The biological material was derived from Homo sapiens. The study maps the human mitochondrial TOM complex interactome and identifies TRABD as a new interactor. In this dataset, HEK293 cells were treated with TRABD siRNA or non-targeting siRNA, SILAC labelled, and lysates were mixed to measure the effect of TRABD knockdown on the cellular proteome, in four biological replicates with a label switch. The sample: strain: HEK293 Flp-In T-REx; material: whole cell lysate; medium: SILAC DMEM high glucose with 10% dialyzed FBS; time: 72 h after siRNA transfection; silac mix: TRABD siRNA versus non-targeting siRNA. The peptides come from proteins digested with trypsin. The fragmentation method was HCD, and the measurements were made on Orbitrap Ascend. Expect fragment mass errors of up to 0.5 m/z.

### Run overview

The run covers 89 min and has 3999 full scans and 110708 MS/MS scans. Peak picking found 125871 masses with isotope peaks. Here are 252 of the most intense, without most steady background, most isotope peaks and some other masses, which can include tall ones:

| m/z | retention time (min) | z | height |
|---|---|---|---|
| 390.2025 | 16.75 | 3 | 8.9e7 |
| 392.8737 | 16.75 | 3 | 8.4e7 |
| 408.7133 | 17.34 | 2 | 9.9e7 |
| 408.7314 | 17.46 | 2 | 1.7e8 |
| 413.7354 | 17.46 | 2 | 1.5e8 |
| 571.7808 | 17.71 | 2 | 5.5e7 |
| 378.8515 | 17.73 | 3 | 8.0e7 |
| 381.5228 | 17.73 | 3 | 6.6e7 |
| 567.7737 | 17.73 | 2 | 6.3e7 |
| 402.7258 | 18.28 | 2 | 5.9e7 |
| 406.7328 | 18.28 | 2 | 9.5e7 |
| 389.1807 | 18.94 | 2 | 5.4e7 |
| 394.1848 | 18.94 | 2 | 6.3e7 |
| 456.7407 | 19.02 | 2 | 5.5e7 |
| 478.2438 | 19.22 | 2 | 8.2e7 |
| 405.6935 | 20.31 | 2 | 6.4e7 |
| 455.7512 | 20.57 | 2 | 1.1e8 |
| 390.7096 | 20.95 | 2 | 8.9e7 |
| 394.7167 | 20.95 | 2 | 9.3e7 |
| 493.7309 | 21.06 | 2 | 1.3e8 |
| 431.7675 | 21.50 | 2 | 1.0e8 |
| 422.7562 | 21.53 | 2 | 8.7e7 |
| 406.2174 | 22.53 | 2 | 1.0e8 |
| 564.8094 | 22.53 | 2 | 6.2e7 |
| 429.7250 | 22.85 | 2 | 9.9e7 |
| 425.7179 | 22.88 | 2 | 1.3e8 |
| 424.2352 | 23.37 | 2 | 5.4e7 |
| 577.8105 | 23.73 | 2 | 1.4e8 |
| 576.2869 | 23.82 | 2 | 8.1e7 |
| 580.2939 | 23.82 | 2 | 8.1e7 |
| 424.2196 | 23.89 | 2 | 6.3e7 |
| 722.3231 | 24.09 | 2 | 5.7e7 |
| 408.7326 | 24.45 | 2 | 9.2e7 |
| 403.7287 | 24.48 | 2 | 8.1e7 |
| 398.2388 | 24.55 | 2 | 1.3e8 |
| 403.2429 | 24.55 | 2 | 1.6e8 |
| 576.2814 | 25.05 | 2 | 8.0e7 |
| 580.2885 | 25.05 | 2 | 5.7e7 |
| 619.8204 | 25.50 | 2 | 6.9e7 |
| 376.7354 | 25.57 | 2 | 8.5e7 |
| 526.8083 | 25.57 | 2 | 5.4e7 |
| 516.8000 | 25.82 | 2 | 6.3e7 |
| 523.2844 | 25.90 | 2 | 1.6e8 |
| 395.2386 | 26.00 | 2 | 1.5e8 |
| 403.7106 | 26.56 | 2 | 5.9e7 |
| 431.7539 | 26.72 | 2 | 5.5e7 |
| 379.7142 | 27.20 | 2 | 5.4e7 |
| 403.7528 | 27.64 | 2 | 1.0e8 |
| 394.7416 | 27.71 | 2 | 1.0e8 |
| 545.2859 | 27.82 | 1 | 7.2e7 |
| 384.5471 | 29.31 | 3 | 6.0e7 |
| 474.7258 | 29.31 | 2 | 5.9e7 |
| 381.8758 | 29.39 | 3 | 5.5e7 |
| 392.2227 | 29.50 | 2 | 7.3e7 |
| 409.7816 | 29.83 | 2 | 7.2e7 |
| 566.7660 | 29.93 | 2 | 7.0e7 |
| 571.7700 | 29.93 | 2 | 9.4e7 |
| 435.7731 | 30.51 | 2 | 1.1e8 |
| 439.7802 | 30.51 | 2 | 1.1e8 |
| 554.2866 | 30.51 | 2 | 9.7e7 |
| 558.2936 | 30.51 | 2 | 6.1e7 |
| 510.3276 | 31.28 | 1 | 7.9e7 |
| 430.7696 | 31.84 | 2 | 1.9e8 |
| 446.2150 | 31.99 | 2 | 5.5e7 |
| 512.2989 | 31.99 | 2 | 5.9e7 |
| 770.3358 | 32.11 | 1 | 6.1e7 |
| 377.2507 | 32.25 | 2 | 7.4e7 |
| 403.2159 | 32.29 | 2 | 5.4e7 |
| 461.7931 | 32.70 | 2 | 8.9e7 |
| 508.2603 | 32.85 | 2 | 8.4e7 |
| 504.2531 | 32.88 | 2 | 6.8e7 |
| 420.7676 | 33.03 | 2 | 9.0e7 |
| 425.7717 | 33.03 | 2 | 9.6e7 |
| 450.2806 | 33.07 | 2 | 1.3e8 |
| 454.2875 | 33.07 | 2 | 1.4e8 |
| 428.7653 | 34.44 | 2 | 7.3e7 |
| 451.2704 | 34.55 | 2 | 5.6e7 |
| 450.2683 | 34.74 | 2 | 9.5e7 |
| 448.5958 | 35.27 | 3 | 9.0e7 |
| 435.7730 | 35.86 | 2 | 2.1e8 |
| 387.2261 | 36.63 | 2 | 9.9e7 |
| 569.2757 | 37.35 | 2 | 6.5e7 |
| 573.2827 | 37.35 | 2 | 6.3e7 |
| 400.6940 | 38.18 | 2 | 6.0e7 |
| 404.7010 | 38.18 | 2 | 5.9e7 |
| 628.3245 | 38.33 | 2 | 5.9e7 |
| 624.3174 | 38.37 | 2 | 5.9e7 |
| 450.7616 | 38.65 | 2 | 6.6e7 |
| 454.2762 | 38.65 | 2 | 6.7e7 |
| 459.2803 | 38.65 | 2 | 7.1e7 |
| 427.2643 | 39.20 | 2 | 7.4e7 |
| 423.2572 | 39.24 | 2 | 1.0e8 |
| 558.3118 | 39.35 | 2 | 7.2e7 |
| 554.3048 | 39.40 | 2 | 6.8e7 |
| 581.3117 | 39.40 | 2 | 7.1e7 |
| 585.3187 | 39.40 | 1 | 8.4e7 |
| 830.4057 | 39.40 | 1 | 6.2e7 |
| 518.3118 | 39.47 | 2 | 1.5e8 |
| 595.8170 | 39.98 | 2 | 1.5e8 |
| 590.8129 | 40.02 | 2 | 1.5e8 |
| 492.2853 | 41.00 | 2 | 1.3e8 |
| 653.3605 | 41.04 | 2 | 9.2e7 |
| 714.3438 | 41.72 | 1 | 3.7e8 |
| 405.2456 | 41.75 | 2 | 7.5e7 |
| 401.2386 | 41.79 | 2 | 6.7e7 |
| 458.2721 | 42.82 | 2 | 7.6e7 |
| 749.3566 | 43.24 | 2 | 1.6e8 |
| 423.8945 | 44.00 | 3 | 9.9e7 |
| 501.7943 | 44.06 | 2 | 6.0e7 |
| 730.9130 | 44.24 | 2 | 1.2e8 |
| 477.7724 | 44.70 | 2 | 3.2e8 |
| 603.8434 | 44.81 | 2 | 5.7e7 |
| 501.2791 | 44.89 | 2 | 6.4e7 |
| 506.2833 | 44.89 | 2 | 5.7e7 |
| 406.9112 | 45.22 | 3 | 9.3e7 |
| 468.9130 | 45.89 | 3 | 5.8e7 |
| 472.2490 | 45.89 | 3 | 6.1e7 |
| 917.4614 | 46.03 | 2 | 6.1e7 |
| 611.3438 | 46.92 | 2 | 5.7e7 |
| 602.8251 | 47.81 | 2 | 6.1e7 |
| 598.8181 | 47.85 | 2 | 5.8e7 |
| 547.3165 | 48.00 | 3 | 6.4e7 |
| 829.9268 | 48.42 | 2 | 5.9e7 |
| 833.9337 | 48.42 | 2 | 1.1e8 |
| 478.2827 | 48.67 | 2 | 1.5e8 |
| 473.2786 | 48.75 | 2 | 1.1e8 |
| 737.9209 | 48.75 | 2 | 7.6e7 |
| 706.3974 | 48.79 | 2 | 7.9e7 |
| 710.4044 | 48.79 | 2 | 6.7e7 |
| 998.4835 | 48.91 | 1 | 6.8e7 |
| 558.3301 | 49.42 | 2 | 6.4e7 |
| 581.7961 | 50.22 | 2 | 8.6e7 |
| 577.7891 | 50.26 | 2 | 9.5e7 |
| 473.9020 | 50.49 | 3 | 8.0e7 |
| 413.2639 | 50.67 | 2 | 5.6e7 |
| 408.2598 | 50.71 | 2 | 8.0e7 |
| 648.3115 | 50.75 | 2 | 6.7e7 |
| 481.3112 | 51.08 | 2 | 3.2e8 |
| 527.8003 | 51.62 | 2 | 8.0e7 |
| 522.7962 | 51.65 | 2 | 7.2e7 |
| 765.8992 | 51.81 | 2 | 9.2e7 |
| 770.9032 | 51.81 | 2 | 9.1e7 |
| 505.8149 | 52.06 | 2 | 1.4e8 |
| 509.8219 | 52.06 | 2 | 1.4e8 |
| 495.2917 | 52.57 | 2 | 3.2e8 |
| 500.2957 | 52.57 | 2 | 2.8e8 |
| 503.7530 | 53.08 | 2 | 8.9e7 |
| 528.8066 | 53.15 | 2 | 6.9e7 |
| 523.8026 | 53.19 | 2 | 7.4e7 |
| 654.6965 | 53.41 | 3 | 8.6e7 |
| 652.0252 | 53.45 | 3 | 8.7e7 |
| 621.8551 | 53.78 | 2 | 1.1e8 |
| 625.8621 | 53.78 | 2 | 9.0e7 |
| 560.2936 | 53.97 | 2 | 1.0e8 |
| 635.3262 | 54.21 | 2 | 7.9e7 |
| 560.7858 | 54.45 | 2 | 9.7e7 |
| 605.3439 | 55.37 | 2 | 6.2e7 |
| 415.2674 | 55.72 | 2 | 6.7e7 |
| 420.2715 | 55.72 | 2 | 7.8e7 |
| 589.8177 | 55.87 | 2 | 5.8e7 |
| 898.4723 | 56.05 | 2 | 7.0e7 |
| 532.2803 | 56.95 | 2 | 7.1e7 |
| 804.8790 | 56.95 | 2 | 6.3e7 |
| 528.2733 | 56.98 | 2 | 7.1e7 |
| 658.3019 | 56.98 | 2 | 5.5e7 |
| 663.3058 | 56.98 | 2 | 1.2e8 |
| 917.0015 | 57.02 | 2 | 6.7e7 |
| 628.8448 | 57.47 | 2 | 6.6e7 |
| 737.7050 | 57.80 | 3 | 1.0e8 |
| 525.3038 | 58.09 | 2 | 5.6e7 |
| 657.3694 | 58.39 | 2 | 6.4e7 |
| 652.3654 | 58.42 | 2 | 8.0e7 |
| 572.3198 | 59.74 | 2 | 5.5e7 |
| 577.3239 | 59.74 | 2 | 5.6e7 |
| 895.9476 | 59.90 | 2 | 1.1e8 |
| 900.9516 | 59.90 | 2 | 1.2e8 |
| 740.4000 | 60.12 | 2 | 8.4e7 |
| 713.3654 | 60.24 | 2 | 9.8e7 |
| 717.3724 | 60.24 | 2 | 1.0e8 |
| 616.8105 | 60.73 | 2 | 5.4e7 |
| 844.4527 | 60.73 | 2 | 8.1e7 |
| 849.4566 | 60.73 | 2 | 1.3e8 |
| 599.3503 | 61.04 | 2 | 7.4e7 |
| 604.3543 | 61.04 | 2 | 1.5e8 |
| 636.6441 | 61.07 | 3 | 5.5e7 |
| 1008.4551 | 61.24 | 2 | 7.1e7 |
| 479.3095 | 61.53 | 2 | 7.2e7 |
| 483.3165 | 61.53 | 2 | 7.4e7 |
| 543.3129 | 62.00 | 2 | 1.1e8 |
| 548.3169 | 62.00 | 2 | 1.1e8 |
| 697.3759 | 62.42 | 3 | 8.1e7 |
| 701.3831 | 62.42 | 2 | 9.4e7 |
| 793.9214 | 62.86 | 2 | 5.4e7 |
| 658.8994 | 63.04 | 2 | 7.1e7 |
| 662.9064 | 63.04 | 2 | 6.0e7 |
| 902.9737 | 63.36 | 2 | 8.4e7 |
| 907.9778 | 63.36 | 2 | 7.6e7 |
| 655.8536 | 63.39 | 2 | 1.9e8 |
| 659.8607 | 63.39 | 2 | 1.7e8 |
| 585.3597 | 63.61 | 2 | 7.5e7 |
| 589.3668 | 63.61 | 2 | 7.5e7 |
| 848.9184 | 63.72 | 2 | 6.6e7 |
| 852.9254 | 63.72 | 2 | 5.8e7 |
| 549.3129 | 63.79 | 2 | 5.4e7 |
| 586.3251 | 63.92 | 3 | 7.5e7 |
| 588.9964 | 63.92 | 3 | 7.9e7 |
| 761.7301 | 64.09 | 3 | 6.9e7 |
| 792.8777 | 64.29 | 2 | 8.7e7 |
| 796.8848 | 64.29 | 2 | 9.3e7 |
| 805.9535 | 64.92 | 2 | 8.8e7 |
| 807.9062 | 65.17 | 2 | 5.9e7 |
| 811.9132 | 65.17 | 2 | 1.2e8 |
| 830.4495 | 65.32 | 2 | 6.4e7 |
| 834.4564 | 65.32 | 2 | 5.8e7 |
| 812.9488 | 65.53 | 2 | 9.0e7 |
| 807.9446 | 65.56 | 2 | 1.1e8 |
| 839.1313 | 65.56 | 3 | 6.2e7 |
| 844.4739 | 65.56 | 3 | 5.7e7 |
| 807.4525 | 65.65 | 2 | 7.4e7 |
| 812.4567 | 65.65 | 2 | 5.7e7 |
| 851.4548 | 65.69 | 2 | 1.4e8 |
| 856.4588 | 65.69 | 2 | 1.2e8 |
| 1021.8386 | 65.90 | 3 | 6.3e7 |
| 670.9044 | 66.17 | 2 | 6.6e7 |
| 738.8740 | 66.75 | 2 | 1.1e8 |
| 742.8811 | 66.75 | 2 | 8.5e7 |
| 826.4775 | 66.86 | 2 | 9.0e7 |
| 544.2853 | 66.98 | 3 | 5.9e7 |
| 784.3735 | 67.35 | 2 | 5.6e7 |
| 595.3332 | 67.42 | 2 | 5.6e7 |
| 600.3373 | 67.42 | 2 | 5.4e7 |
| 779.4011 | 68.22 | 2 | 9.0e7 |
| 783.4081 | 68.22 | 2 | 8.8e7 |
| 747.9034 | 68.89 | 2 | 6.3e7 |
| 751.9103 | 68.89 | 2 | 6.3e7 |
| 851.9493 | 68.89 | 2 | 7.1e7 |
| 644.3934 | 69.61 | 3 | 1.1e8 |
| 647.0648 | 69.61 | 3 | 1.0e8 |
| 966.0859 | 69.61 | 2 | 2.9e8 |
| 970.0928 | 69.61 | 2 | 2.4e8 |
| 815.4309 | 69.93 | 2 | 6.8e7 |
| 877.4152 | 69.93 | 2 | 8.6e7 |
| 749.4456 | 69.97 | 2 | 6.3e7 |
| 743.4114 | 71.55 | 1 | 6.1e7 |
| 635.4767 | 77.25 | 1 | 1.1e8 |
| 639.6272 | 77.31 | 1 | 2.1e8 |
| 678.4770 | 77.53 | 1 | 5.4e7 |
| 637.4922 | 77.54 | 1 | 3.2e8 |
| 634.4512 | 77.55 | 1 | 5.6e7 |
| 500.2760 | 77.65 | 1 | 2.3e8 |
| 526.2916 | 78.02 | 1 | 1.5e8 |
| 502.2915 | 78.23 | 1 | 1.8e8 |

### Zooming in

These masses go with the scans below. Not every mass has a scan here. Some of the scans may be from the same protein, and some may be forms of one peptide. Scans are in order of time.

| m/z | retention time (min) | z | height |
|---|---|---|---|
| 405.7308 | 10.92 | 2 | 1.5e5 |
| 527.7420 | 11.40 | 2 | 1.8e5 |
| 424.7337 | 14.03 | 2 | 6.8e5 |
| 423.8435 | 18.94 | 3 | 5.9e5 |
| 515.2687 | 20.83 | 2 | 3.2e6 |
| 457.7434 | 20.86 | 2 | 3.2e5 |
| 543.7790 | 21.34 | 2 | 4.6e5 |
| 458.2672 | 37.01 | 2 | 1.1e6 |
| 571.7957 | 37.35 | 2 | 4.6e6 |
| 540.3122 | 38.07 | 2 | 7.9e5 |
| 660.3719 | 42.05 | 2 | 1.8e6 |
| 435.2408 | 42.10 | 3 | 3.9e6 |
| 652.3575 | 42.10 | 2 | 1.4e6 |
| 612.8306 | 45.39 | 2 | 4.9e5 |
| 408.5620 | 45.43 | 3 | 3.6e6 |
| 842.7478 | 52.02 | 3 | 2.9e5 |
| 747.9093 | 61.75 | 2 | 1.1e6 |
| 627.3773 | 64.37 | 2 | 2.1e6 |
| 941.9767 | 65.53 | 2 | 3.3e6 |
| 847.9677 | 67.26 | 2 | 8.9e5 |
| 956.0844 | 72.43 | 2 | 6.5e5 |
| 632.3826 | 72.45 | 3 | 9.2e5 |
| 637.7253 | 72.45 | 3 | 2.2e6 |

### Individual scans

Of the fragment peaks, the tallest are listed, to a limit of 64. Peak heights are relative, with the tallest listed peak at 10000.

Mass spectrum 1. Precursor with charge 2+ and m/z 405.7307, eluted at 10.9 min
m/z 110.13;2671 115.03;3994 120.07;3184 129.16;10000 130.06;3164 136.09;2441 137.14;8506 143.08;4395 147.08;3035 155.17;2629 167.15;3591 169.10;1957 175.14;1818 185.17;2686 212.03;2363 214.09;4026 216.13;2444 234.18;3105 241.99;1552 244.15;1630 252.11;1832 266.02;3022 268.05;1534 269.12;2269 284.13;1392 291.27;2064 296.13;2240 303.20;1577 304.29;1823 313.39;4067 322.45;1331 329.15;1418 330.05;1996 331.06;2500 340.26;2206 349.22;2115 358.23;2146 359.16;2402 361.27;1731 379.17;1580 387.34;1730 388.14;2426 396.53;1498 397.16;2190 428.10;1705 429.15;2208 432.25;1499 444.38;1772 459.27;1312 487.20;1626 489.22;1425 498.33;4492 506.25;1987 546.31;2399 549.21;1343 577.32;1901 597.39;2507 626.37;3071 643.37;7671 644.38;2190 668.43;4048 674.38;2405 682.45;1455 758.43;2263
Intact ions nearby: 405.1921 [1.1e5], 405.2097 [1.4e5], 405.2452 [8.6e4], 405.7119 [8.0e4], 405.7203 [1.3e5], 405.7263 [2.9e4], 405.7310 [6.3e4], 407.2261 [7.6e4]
Sequence: AAAVGTANK(+8.01) - 99%
From: Vinculin (VCL, P18206)
Matched peaks:
  115.03 a2
  137.14 y1-H2O
  143.08 b2
  155.17 y1
  214.09 b3
  269.12 y2
  340.26 y3
  498.33 y5
  597.39 y6
  668.43 y7

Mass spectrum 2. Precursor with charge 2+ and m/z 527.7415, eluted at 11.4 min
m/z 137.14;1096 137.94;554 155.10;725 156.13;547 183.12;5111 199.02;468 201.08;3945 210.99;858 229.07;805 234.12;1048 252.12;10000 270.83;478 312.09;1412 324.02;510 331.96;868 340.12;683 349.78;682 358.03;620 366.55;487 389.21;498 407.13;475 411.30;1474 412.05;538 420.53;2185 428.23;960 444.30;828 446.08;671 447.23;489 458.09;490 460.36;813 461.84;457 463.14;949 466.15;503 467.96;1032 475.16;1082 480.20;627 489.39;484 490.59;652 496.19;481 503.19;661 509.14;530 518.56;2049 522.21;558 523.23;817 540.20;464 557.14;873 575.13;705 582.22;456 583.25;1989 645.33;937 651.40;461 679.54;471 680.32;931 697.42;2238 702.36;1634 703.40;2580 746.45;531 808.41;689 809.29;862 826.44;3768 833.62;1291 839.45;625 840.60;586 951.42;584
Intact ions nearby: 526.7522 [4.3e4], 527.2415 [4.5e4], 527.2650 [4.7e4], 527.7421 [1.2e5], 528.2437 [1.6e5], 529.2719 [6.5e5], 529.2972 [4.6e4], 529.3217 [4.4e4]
Sequence: EVENSEDPK(+8.01) - 99%
From: Vinculin (VCL, P18206)
Matched peaks:
  137.14 y1-H2O
  155.10 y1
  201.08 a2
  210.99 b2-H2O
  229.07 b2
  234.12 y2-H2O
  252.12 y2
  340.12 b3-H2O
  358.03 b3
  496.19 y4
  518.56 precursor-H2O(2+)
  583.25 y5
  680.32 y6-NH3
  697.42 y6
  808.41 y7-H2O
  809.29 y7-NH3
  826.44 y7

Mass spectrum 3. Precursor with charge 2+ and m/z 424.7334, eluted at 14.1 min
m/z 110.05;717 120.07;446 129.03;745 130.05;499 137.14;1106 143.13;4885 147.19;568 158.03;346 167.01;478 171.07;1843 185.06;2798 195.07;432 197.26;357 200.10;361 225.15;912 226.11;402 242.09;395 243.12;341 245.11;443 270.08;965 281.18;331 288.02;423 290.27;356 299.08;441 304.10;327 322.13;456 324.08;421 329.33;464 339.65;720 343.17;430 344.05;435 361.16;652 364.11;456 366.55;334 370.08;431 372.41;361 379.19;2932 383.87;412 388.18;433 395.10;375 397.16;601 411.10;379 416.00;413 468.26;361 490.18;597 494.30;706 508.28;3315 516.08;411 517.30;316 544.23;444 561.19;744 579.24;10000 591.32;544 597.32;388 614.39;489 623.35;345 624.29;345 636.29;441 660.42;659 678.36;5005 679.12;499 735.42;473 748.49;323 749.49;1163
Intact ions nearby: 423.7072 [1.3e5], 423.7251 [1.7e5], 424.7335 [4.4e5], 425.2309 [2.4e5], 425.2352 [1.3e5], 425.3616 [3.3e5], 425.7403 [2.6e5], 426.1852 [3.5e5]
Sequence: GLVAEGHR(+10.01) - 99%
From: Vinculin (VCL, P18206)
Matched peaks:
  110.05 Imm-H
  143.13 a2
  171.07 b2
  185.06 y1
  242.09 a3
  270.08 b3
  304.10 y2-H2O
  322.13 y2
  361.16 y3-H2O
  379.19 y3
  490.18 y4-H2O
  508.28 y4
  579.24 y5
  678.36 y6

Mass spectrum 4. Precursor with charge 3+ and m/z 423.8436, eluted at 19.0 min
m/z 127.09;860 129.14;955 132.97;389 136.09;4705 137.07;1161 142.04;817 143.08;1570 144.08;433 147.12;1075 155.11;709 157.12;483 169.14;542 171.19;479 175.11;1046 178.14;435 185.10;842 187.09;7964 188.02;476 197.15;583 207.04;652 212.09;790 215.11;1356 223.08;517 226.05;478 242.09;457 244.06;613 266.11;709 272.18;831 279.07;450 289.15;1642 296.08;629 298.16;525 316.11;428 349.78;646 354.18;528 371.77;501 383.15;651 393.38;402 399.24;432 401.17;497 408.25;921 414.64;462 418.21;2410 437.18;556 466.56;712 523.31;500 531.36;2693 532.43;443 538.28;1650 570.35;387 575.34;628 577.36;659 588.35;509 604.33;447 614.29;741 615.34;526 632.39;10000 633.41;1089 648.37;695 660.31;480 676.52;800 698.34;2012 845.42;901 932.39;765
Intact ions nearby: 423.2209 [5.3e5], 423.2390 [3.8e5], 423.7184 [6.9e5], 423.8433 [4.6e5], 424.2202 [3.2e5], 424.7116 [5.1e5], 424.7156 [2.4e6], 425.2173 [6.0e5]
Sequence: YSSSFC(+57.02)THDR(+10.01) - 99%
From: Thymidine kinase, cytosolic (TK1, P04183)
Matched peaks:
  136.09 Imm-Y
  185.10 y1
  223.08 a2
  349.78 y5(2+)
  408.25 b7-H2O(2+)
  418.21 precursor-H2O(3+)
  437.18 y3
  538.28 y4
  698.34 y5
  845.42 y6
  932.39 y7

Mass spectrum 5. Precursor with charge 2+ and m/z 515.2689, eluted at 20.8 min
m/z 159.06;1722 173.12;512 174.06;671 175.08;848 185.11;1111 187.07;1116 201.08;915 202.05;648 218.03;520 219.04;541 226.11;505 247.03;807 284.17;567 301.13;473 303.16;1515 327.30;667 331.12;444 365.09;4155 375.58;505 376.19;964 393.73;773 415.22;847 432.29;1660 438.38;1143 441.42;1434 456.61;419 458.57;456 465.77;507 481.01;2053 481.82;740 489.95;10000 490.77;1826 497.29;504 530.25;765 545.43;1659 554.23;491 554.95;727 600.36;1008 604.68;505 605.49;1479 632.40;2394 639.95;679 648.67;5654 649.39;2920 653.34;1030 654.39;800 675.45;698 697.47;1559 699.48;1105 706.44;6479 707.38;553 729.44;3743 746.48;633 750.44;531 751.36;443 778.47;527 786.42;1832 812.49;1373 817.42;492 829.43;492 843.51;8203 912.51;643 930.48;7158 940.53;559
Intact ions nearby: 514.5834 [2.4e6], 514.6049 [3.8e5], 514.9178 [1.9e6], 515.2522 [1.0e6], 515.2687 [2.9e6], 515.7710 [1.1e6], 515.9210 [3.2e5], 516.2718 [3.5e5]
Sequence: VSGGPSLEQR - 99%
From: Eukaryotic translation initiation factor 3 subunit L (EIF3L, Q9Y262)
Matched peaks:
  159.06 a2
  175.08 y1
  187.07 b2
  226.11 b3-H2O
  301.13 b4
  303.16 y2
  365.09 y6(2+)
  393.73 y7(2+)
  415.22 y3-NH3
  432.29 y3
  465.77 y9(2+)
  545.43 y4
  632.40 y5
  729.44 y6
  786.42 y7
  843.51 y8
  912.51 y9-H2O
  930.48 y9

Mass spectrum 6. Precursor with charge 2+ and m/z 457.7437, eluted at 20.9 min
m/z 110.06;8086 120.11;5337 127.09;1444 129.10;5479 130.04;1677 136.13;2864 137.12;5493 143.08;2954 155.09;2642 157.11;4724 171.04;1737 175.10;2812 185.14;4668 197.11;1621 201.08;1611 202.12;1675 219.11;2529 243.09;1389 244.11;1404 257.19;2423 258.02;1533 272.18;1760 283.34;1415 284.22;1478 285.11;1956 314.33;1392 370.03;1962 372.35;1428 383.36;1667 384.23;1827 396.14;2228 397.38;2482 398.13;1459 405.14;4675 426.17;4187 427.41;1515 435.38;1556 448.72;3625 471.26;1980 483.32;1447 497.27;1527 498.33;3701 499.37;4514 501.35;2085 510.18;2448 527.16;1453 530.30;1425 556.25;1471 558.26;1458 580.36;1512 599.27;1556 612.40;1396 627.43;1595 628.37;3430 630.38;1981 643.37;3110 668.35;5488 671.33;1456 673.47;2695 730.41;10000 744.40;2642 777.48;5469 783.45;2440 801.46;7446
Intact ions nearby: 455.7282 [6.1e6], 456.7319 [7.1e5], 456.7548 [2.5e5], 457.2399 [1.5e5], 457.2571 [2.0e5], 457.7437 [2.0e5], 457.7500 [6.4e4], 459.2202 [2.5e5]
Sequence: LASSELER(+10.01) - 99%
From: Transcription factor JunB (JUNB, P17275)
Matched peaks:
  157.11 a2
  185.14 y1 or b2
  244.11 a3
  272.18 b3
  314.33 y2
  448.72 precursor-H2O(2+)
  556.25 y4
  643.37 y5
  730.41 y6
  783.45 y7-H2O
  801.46 y7

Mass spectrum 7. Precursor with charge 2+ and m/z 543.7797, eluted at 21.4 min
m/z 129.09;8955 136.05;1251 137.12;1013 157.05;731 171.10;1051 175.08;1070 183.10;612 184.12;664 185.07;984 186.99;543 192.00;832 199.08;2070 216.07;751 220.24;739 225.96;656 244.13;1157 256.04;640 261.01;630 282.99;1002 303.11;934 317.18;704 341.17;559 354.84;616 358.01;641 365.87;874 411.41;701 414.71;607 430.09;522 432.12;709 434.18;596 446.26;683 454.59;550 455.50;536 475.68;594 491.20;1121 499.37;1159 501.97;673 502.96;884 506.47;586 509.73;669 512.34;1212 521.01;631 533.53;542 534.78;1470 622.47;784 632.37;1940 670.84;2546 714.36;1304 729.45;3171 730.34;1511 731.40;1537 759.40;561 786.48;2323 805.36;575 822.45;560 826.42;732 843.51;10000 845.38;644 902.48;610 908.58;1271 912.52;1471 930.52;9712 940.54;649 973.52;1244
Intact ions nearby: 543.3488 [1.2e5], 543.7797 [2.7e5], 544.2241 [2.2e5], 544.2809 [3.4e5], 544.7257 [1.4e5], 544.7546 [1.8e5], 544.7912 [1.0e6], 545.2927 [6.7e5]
Relative to scan 5, the neutral mass is about 57.02 Da heavier. Recurring here: that scan's y1, y2, y3, y5, y6, y7, y8 and y9. Moved by the same mass: that scan's b2 to 244.13.
Sequence: (+57.02)-VSGGPSLEQR - 85%
From: Eukaryotic translation initiation factor 3 subunit L (EIF3L, Q9Y262)
Matched peaks:
  129.09 a1
  157.05 b1
  175.08 y1
  244.13 b2
  303.11 y2
  432.12 y3
  534.78 precursor-H2O(2+)
  632.37 y5
  729.45 y6
  730.34 y6 isotope
  786.48 y7
  826.42 y8-NH3
  843.51 y8
  912.52 b9
  930.52 y9

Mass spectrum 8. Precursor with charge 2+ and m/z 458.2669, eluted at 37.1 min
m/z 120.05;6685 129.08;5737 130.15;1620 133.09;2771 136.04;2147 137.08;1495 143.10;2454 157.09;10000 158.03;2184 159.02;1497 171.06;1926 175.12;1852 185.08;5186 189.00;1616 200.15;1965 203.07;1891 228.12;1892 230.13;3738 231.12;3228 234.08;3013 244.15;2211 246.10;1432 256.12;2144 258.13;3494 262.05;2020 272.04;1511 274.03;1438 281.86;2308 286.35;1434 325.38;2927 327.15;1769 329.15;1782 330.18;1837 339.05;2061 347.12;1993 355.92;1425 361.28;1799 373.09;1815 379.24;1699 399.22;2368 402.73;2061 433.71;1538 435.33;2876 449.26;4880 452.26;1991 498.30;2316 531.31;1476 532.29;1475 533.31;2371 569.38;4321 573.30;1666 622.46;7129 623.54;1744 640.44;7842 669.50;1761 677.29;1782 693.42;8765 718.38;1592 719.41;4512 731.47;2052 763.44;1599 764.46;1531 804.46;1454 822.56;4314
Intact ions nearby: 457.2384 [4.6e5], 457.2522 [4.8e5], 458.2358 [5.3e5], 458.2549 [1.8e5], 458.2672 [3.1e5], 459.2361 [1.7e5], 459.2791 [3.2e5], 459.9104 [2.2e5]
Sequence: QFAAVLTR(+10.01) - 99%
From: Importin-4 (IPO4, Q8TEX9)
Matched peaks:
  120.05 Imm-F
  185.08 y1
  258.13 b2-H2O
  329.15 b3-H2O
  330.18 b3-NH3
  347.12 b3
  399.22 y3
  449.26 precursor-H2O(2+)
  498.30 y4
  569.38 y5
  640.44 y6
  731.47 b7

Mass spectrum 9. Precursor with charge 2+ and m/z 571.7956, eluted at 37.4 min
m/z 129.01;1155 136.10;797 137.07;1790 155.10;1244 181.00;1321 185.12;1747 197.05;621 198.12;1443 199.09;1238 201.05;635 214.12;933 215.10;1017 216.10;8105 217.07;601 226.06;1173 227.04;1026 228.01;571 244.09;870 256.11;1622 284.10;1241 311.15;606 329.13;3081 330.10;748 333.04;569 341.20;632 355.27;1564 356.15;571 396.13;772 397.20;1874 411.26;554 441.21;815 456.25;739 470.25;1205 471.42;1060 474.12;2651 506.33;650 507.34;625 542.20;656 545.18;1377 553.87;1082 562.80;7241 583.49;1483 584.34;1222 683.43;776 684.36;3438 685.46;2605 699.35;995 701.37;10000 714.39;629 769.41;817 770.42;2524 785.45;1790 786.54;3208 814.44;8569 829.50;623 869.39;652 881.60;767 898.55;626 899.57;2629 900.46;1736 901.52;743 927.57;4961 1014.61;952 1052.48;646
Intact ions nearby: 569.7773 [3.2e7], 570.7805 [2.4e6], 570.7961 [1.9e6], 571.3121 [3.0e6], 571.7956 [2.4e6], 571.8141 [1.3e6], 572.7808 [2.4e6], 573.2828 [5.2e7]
Sequence: TNLLQVC(+57.02)ER(+10.01) - 99%
From: Vinculin (VCL, P18206)
Matched peaks:
  185.12 y1
  198.12 b2-H2O
  216.10 b2
  311.15 b3-H2O
  329.13 b3
  456.25 y3-H2O
  474.12 y3
  562.80 precursor-H2O(2+)
  683.43 y5-H2O
  701.37 y5
  814.44 y6
  829.50 b7
  927.57 y7

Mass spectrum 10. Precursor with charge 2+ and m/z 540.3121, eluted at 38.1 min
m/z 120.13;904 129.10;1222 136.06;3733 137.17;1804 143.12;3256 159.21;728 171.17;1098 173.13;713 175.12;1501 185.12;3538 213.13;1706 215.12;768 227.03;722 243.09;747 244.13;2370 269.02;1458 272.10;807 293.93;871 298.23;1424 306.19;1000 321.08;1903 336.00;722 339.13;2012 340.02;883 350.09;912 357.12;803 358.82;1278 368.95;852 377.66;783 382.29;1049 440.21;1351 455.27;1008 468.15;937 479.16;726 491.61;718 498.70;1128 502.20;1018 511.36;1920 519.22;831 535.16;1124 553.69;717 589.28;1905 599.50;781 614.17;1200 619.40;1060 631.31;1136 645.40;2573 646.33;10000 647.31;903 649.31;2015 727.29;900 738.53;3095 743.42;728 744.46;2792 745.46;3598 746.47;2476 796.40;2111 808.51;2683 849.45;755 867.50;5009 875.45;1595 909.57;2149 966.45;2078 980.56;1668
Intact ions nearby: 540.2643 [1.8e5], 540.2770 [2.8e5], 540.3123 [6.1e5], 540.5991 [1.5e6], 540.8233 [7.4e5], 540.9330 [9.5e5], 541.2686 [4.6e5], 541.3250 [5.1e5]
Sequence: VLENIELNK(+8.01) - 90%
From: Eukaryotic translation initiation factor 3 subunit L (EIF3L, Q9Y262)
Matched peaks:
  185.12 a2
  213.13 b2
  382.29 y3
  511.36 y4
  738.53 y6
  849.45 y7-H2O
  867.50 y7
  980.56 y8

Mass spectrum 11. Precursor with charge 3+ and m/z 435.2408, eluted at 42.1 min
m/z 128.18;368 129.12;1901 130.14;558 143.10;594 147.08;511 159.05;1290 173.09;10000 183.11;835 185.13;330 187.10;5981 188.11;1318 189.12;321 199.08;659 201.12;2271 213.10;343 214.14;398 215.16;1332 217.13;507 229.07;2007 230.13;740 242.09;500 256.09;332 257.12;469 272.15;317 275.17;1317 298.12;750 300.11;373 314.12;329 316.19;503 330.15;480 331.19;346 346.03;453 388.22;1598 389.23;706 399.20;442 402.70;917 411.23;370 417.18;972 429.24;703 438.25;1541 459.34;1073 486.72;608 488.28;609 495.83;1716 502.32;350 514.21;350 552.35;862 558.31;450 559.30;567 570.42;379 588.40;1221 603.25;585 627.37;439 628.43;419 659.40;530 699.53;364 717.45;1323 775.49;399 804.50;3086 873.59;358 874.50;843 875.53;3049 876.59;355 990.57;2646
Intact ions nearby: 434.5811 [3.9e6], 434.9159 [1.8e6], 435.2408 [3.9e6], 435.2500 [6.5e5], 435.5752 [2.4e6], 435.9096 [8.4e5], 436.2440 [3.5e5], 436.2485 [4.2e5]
Sequence: SLLDASEEAIKK - 99%
From: Vinculin (VCL, P18206)
Matched peaks:
  129.12 y1-H2O
  147.08 y1
  173.09 a2
  183.11 b2-H2O
  201.12 b2
  215.16 b4(2+)
  275.17 y2
  388.22 y3
  402.70 y7(2+)
  411.23 b4-H2O
  438.25 y8(2+)
  459.34 y4
  495.83 y9(2+)
  552.35 y10(2+)
  588.40 y5
  717.45 y6
  804.50 y7
  875.53 y8
  876.59 y8 isotope
  990.57 y9

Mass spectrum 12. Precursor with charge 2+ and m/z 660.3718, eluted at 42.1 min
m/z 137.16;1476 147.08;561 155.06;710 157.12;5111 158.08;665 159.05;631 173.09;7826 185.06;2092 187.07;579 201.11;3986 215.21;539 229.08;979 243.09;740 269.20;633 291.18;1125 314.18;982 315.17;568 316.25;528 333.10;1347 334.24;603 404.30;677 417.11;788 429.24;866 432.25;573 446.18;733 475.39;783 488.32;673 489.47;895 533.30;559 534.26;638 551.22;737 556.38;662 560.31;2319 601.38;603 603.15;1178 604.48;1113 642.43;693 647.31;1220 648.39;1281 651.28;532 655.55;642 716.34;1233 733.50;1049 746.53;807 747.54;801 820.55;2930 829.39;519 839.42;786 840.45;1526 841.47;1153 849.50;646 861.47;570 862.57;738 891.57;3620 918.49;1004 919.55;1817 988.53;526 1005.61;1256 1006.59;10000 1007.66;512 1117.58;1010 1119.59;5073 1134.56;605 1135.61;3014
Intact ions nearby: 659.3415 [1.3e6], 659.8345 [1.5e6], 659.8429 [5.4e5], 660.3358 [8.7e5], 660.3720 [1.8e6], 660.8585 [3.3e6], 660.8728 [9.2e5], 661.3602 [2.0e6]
Against scan 11, the neutral mass is about 16.03 Da heavier. Shared peaks include scan 11's b2. Moved by the same mass: that scan's y2 to 291.18, y3 to 404.30, y4 to 475.39, y5 to 604.48, y6 to 733.50.
Sequence: SLLDASEEAIK(+8.01)K(+8.01) - 99%
From: Vinculin (VCL, P18206)
Matched peaks:
  137.16 y1-H2O
  155.06 y1
  173.09 a2
  201.11 b2
  291.18 y2
  314.18 b3
  404.30 y3
  429.24 b4
  475.39 y4
  560.31 y10(2+)
  604.48 y5
  716.34 b7
  733.50 y6
  820.55 y7
  891.57 y8
  988.53 y9-H2O
  1006.59 y9
  1007.66 y9 isotope
  1119.59 y10

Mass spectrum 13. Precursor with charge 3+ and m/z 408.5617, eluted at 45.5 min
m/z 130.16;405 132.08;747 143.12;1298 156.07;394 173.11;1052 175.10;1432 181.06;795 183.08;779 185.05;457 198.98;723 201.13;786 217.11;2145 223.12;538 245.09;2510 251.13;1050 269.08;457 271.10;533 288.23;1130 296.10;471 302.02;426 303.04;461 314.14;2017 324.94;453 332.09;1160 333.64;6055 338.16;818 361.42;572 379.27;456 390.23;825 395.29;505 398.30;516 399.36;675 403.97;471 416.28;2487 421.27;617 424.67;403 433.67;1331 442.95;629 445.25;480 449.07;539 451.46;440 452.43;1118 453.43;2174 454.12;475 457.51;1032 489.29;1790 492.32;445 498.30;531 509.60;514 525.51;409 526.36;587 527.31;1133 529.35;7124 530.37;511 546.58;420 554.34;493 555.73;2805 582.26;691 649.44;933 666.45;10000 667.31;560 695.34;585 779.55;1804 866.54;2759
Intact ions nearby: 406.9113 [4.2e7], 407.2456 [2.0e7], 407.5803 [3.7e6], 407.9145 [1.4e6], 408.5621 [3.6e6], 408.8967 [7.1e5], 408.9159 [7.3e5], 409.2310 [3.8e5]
Sequence: IDESIHLQLR - 99%
From: Eukaryotic translation initiation factor 3 subunit L (EIF3L, Q9Y262)
Matched peaks:
  175.10 y1
  201.13 a2
  288.23 y2
  333.64 y5(2+)
  390.23 y6(2+)
  398.30 y3-H2O
  416.28 y3
  433.67 y7(2+)
  445.25 b4
  489.29 y8-H2O(2+)
  498.30 y8(2+)
  529.35 y4
  530.37 y4 isotope
  555.73 y9(2+)
  649.44 y5-NH3
  666.45 y5
  667.31 y5 isotope
  695.34 b6
  779.55 y6
  866.54 y7

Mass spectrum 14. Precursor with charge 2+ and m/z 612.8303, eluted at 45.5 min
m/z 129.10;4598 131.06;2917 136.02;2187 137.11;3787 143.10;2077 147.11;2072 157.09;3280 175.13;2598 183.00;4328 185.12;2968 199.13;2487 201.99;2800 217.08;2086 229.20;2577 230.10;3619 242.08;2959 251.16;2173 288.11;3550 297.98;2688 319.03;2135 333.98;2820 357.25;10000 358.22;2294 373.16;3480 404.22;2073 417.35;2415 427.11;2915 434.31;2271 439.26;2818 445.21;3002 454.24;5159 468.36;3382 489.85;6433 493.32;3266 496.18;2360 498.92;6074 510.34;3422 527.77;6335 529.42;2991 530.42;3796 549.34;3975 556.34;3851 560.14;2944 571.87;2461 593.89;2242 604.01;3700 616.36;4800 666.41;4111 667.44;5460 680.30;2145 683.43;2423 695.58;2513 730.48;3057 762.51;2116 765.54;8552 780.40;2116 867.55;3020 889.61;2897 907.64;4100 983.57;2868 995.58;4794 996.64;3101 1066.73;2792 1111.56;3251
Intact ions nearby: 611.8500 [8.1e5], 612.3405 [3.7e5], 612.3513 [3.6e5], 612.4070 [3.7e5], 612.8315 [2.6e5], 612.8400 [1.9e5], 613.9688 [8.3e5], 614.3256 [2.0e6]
Against scan 13, this peptide measures about 0.98 Da heavier. Recurring here: that scan's b4, b6, y1 and y2.
Sequence: IDESIHLQ(+0.98)LR - 99%
From: Eukaryotic translation initiation factor 3 subunit L (EIF3L, Q9Y262)
Matched peaks:
  157.09 y1-H2O
  175.13 y1
  229.20 b2
  288.11 y2
  417.35 y3
  427.11 b4-H2O
  434.31 y7(2+)
  445.21 b4
  498.92 y8(2+)
  530.42 y4
  556.34 y9(2+)
  604.01 precursor-H2O(2+)
  667.44 y5
  695.58 b6
  780.40 y6
  867.55 y7
  1111.56 y9

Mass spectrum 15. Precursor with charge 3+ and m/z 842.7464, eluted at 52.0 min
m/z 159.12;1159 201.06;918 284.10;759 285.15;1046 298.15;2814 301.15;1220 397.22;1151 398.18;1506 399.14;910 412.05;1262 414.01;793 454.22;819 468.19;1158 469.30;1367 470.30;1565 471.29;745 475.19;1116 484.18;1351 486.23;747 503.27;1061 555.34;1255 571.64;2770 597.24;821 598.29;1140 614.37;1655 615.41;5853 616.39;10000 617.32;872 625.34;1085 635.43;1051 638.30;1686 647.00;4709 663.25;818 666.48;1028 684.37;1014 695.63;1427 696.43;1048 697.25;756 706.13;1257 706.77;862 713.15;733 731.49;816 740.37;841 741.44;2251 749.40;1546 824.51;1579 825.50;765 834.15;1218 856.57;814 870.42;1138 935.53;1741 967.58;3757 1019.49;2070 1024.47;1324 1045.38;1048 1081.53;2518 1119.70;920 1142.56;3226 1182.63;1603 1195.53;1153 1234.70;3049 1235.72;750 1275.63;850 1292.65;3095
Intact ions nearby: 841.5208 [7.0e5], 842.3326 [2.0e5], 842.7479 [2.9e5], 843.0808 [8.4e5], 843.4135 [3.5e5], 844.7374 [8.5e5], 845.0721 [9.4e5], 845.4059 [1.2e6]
Sequence: K(+8.01)IDAAQNWLADPNGGPEGEEQIR(+10.01) - 99%
From: Vinculin (VCL, P18206)
Matched peaks:
  159.12 Imm-W
  298.15 y2
  468.19 b8(2+)
  555.34 y4
  598.29 y11(2+)
  635.43 b6
  647.00 y12(2+)
  666.48 b12(2+)
  684.37 y5
  741.44 y6
  749.40 b7
  870.42 y7
  935.53 b8
  967.58 y8
  1024.47 y9
  1081.53 y10
  1119.70 b10
  1195.53 y11 or y22(2+)
  1234.70 b11
  1235.72 b11 isotope
  1275.63 y12-NH3
  1292.65 y12

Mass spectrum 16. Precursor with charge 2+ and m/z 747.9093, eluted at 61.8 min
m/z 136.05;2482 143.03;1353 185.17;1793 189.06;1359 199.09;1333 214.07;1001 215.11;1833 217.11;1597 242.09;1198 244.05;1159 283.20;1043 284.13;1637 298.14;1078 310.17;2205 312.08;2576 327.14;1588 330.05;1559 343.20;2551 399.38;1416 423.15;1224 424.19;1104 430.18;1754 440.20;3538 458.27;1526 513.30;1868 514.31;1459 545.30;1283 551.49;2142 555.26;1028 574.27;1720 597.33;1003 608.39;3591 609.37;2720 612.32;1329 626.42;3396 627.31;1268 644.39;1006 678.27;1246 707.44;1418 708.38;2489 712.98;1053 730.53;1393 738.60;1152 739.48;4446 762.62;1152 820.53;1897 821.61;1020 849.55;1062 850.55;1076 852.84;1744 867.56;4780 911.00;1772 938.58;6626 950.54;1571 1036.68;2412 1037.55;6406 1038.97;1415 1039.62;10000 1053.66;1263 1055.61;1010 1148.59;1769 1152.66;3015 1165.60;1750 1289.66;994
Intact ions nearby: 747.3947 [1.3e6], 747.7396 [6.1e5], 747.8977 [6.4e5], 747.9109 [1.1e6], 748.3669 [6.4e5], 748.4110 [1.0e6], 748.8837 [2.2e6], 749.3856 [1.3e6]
Sequence: VDQLTAQLADLAAR(+10.01) - 99%
From: Vinculin (VCL, P18206)
Matched peaks:
  185.17 y1
  215.11 b2
  310.17 y3-NH3
  327.14 y3
  343.20 b3
  440.20 y4
  555.26 y5
  608.39 y6-H2O
  626.42 y6
  627.31 y6 isotope
  739.48 y7
  849.55 y8-H2O
  850.55 y8-NH3
  867.56 y8
  938.58 y9
  1037.55 b10-H2O
  1039.62 y10
  1055.61 b10
  1152.66 y11

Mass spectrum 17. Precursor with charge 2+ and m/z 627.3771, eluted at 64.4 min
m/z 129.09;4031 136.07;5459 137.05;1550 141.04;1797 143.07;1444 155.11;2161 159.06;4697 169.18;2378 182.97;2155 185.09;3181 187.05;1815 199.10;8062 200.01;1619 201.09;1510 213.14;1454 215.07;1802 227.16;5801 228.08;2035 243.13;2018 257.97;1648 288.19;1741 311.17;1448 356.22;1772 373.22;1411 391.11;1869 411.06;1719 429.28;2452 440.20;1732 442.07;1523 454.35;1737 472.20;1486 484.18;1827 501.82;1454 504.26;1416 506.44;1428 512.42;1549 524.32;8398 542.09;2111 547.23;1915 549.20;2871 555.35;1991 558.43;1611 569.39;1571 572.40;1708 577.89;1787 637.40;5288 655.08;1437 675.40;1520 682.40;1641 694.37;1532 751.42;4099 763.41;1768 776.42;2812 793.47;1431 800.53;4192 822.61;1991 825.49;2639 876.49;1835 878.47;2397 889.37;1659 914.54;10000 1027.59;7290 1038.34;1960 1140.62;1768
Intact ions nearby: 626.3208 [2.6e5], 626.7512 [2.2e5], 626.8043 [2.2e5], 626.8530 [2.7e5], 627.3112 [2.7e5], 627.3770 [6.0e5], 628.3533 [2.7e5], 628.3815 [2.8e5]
Sequence: ILLNYLPLER(+10.01) - 99%
From: TBC1 domain family member 13 (TBC1D13, Q9NVG8)
Matched peaks:
  136.07 Imm-Y
  185.09 y1
  199.10 a2
  227.16 b2
  454.35 b4
  524.32 y4
  637.40 y5
  800.53 y6
  914.54 y7
  1027.59 y8
  1140.62 y9

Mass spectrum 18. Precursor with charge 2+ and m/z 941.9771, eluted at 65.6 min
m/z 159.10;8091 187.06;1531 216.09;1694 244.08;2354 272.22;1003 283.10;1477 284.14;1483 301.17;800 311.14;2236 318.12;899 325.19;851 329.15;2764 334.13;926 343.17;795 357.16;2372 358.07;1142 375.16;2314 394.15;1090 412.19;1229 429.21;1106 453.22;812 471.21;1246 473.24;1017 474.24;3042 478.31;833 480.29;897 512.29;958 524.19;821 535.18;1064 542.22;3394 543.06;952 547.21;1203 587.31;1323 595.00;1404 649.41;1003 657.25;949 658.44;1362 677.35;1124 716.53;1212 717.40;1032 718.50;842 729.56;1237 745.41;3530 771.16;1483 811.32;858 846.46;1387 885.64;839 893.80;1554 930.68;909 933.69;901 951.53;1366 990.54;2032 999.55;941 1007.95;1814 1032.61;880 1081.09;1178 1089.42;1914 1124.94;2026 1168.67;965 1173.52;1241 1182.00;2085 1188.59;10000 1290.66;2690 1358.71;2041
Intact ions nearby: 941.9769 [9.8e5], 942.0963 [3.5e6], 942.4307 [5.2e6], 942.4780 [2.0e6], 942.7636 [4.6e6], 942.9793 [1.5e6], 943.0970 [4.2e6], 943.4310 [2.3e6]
Sequence: YFTLGLPTGSTPLGC(+57.02)YK(+8.01) - 99%
From: Glucosamine-6-phosphate deaminase 1 (GNPDA1, P46926) (or a close relative)
Matched peaks:
  283.10 a2
  301.17 y2-NH3
  311.14 b2
  318.12 y2
  394.15 b3-H2O
  412.19 b3
  478.31 y3
  535.18 y4
  595.00 y11(2+)
  677.35 b6-H2O
  745.41 y6
  846.46 y7
  990.54 y9
  1188.59 y11
  1358.71 y13

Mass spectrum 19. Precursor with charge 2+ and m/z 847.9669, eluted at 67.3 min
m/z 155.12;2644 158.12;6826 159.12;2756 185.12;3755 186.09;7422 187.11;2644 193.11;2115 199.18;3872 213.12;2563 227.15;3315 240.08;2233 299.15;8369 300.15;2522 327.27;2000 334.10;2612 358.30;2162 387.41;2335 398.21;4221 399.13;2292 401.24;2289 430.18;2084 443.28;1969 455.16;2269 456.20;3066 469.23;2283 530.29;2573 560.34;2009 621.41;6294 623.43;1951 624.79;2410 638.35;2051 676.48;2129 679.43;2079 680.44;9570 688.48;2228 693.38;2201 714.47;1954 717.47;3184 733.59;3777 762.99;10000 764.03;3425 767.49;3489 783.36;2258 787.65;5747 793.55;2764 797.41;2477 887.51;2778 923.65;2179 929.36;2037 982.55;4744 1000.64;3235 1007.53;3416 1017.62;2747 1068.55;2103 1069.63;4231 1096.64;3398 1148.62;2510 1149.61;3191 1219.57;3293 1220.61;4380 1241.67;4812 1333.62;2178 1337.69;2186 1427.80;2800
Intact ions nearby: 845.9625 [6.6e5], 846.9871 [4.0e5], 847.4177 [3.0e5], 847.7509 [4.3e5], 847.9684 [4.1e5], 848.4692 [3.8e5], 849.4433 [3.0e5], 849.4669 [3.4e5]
Sequence: LIMAMQTLIPIDEAK(+8.01) - 50%
From: Importin-4 (IPO4, Q8TEX9), if the peptide is right
Matched peaks:
  155.12 y1
  199.18 a2
  227.15 b2
  358.30 b3
  401.24 a4
  560.34 b5
  680.44 y6
  688.48 b6
  793.55 y7
  1007.53 y9
  1337.69 y12

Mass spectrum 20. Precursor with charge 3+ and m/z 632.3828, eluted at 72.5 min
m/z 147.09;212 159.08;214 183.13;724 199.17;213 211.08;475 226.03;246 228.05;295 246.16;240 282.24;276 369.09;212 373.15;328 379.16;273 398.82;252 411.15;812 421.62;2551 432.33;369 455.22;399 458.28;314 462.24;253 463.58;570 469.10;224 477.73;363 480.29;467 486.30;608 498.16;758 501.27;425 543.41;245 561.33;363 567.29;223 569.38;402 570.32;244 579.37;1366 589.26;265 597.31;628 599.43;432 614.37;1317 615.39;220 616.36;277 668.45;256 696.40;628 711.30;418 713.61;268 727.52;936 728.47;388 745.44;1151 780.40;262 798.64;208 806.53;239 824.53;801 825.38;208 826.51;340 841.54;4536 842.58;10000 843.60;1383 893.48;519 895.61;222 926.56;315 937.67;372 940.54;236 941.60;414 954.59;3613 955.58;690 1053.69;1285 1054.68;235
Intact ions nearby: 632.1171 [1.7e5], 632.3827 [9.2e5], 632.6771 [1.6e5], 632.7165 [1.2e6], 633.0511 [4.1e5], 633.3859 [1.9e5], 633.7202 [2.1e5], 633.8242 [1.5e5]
Sequence: KPFGAILNLVPLAESVVK - 99%
From: Thymidine kinase, cytosolic (TK1, P04183)
Matched peaks:
  147.09 y1
  246.16 y2
  421.62 b8(2+) or y8(2+)
  432.33 y4
  501.27 b5
  561.33 y5
  614.37 b6
  727.52 b7
  745.44 y7
  824.53 b8-NH3 or y8-H2O
  841.54 b8
  842.58 y8
  843.60 y8 isotope
  941.60 y9
  954.59 b9
  955.58 b9 isotope
  1053.69 b10

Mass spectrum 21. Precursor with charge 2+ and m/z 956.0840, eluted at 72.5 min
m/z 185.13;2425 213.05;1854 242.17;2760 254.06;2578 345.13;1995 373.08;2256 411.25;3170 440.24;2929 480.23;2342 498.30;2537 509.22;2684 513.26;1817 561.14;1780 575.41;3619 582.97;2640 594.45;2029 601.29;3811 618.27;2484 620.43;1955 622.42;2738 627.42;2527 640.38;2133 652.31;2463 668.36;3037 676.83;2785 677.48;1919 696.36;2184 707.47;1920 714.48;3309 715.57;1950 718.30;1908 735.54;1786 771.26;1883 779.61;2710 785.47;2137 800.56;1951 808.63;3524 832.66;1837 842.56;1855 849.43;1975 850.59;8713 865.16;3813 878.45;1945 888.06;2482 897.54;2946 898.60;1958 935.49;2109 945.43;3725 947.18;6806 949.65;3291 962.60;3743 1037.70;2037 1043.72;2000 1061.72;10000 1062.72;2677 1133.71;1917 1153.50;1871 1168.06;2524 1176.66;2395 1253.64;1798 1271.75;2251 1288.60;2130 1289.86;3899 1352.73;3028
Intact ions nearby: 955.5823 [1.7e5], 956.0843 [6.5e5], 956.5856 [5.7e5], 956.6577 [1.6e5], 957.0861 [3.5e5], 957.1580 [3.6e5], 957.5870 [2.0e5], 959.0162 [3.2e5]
Sequence: K(+8.01)PFGAILNLVPLAESVVK(+8.01) - 99%
From: Thymidine kinase, cytosolic (TK1, P04183)
Matched peaks:
  440.24 y4
  509.22 b5
  594.45 a6
  622.42 b6
  640.38 y6
  707.47 a7
  735.54 b7
  849.43 b8
  850.59 y8
  888.06 y17(2+)
  947.18 precursor-H2O(2+)
  949.65 y9
  962.60 b9
  1043.72 b10-H2O
  1061.72 b10
  1062.72 y10
  1176.66 y11
  1271.75 b12
  1289.86 y12

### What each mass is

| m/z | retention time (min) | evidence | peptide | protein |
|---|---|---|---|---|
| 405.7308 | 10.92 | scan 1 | AAAVGTANK(+8.01) | VCL |
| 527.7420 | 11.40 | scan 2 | EVENSEDPK(+8.01) | VCL |
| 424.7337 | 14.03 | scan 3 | GLVAEGHR(+10.01) | VCL |
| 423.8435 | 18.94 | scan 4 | YSSSFC(+57.02)THDR(+10.01) | TK1 |
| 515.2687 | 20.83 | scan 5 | VSGGPSLEQR | EIF3L |
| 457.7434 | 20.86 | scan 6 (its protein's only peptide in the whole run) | LASSELER(+10.01) | JUNB (rests on one peptide) |
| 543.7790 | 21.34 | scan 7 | (+57.02)-VSGGPSLEQR | EIF3L |
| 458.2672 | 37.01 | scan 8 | QFAAVLTR(+10.01) | IPO4 |
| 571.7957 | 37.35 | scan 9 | TNLLQVC(+57.02)ER(+10.01) | VCL |
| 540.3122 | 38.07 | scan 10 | VLENIELNK(+8.01) | EIF3L |
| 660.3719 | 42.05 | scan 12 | SLLDASEEAIK(+8.01)K(+8.01) | VCL |
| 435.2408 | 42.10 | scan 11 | SLLDASEEAIKK | VCL |
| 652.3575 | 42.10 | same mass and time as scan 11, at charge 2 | SLLDASEEAIKK | VCL |
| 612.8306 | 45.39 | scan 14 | IDESIHLQ(+0.98)LR | EIF3L |
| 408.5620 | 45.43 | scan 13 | IDESIHLQLR | EIF3L |
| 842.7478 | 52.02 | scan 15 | K(+8.01)IDAAQNWLADPNGGPEGEEQIR(+10.01) | VCL |
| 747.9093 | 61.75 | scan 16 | VDQLTAQLADLAAR(+10.01) | VCL |
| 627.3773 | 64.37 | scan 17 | ILLNYLPLER(+10.01) | TBC1D13 |
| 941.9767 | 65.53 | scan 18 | YFTLGLPTGSTPLGC(+57.02)YK(+8.01) | GNPDA1 (or a close relative) |
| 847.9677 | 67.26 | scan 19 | LIMAMQTLIPIDEAK(+8.01) (uncertain) | IPO4, if the peptide is right |
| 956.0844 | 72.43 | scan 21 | K(+8.01)PFGAILNLVPLAESVVK(+8.01) | TK1 |
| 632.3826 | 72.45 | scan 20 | KPFGAILNLVPLAESVVK | TK1 |
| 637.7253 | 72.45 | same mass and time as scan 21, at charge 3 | K(+8.01)PFGAILNLVPLAESVVK(+8.01) | TK1 |

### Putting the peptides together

- Scans 1, 2, 3, 9, 11, 12, 15 and 16: 7 peptides of Vinculin (VCL, P18206). These scans cover residues 387-409, 521-528, 548-561, 647-655, 721-732, 770-778 and 1047-1055 of its 1134 residues.
- Scans 4, 20 and 21: 2 peptides of Thymidine kinase, cytosolic (TK1, P04183). These scans cover residues 61-70 and 131-148 of its 234 residues.
- Scans 5, 7, 10, 13 and 14: 3 peptides of Eukaryotic translation initiation factor 3 subunit L (EIF3L, Q9Y262). These scans cover residues 144-153, 293-301 and 382-391 of its 564 residues.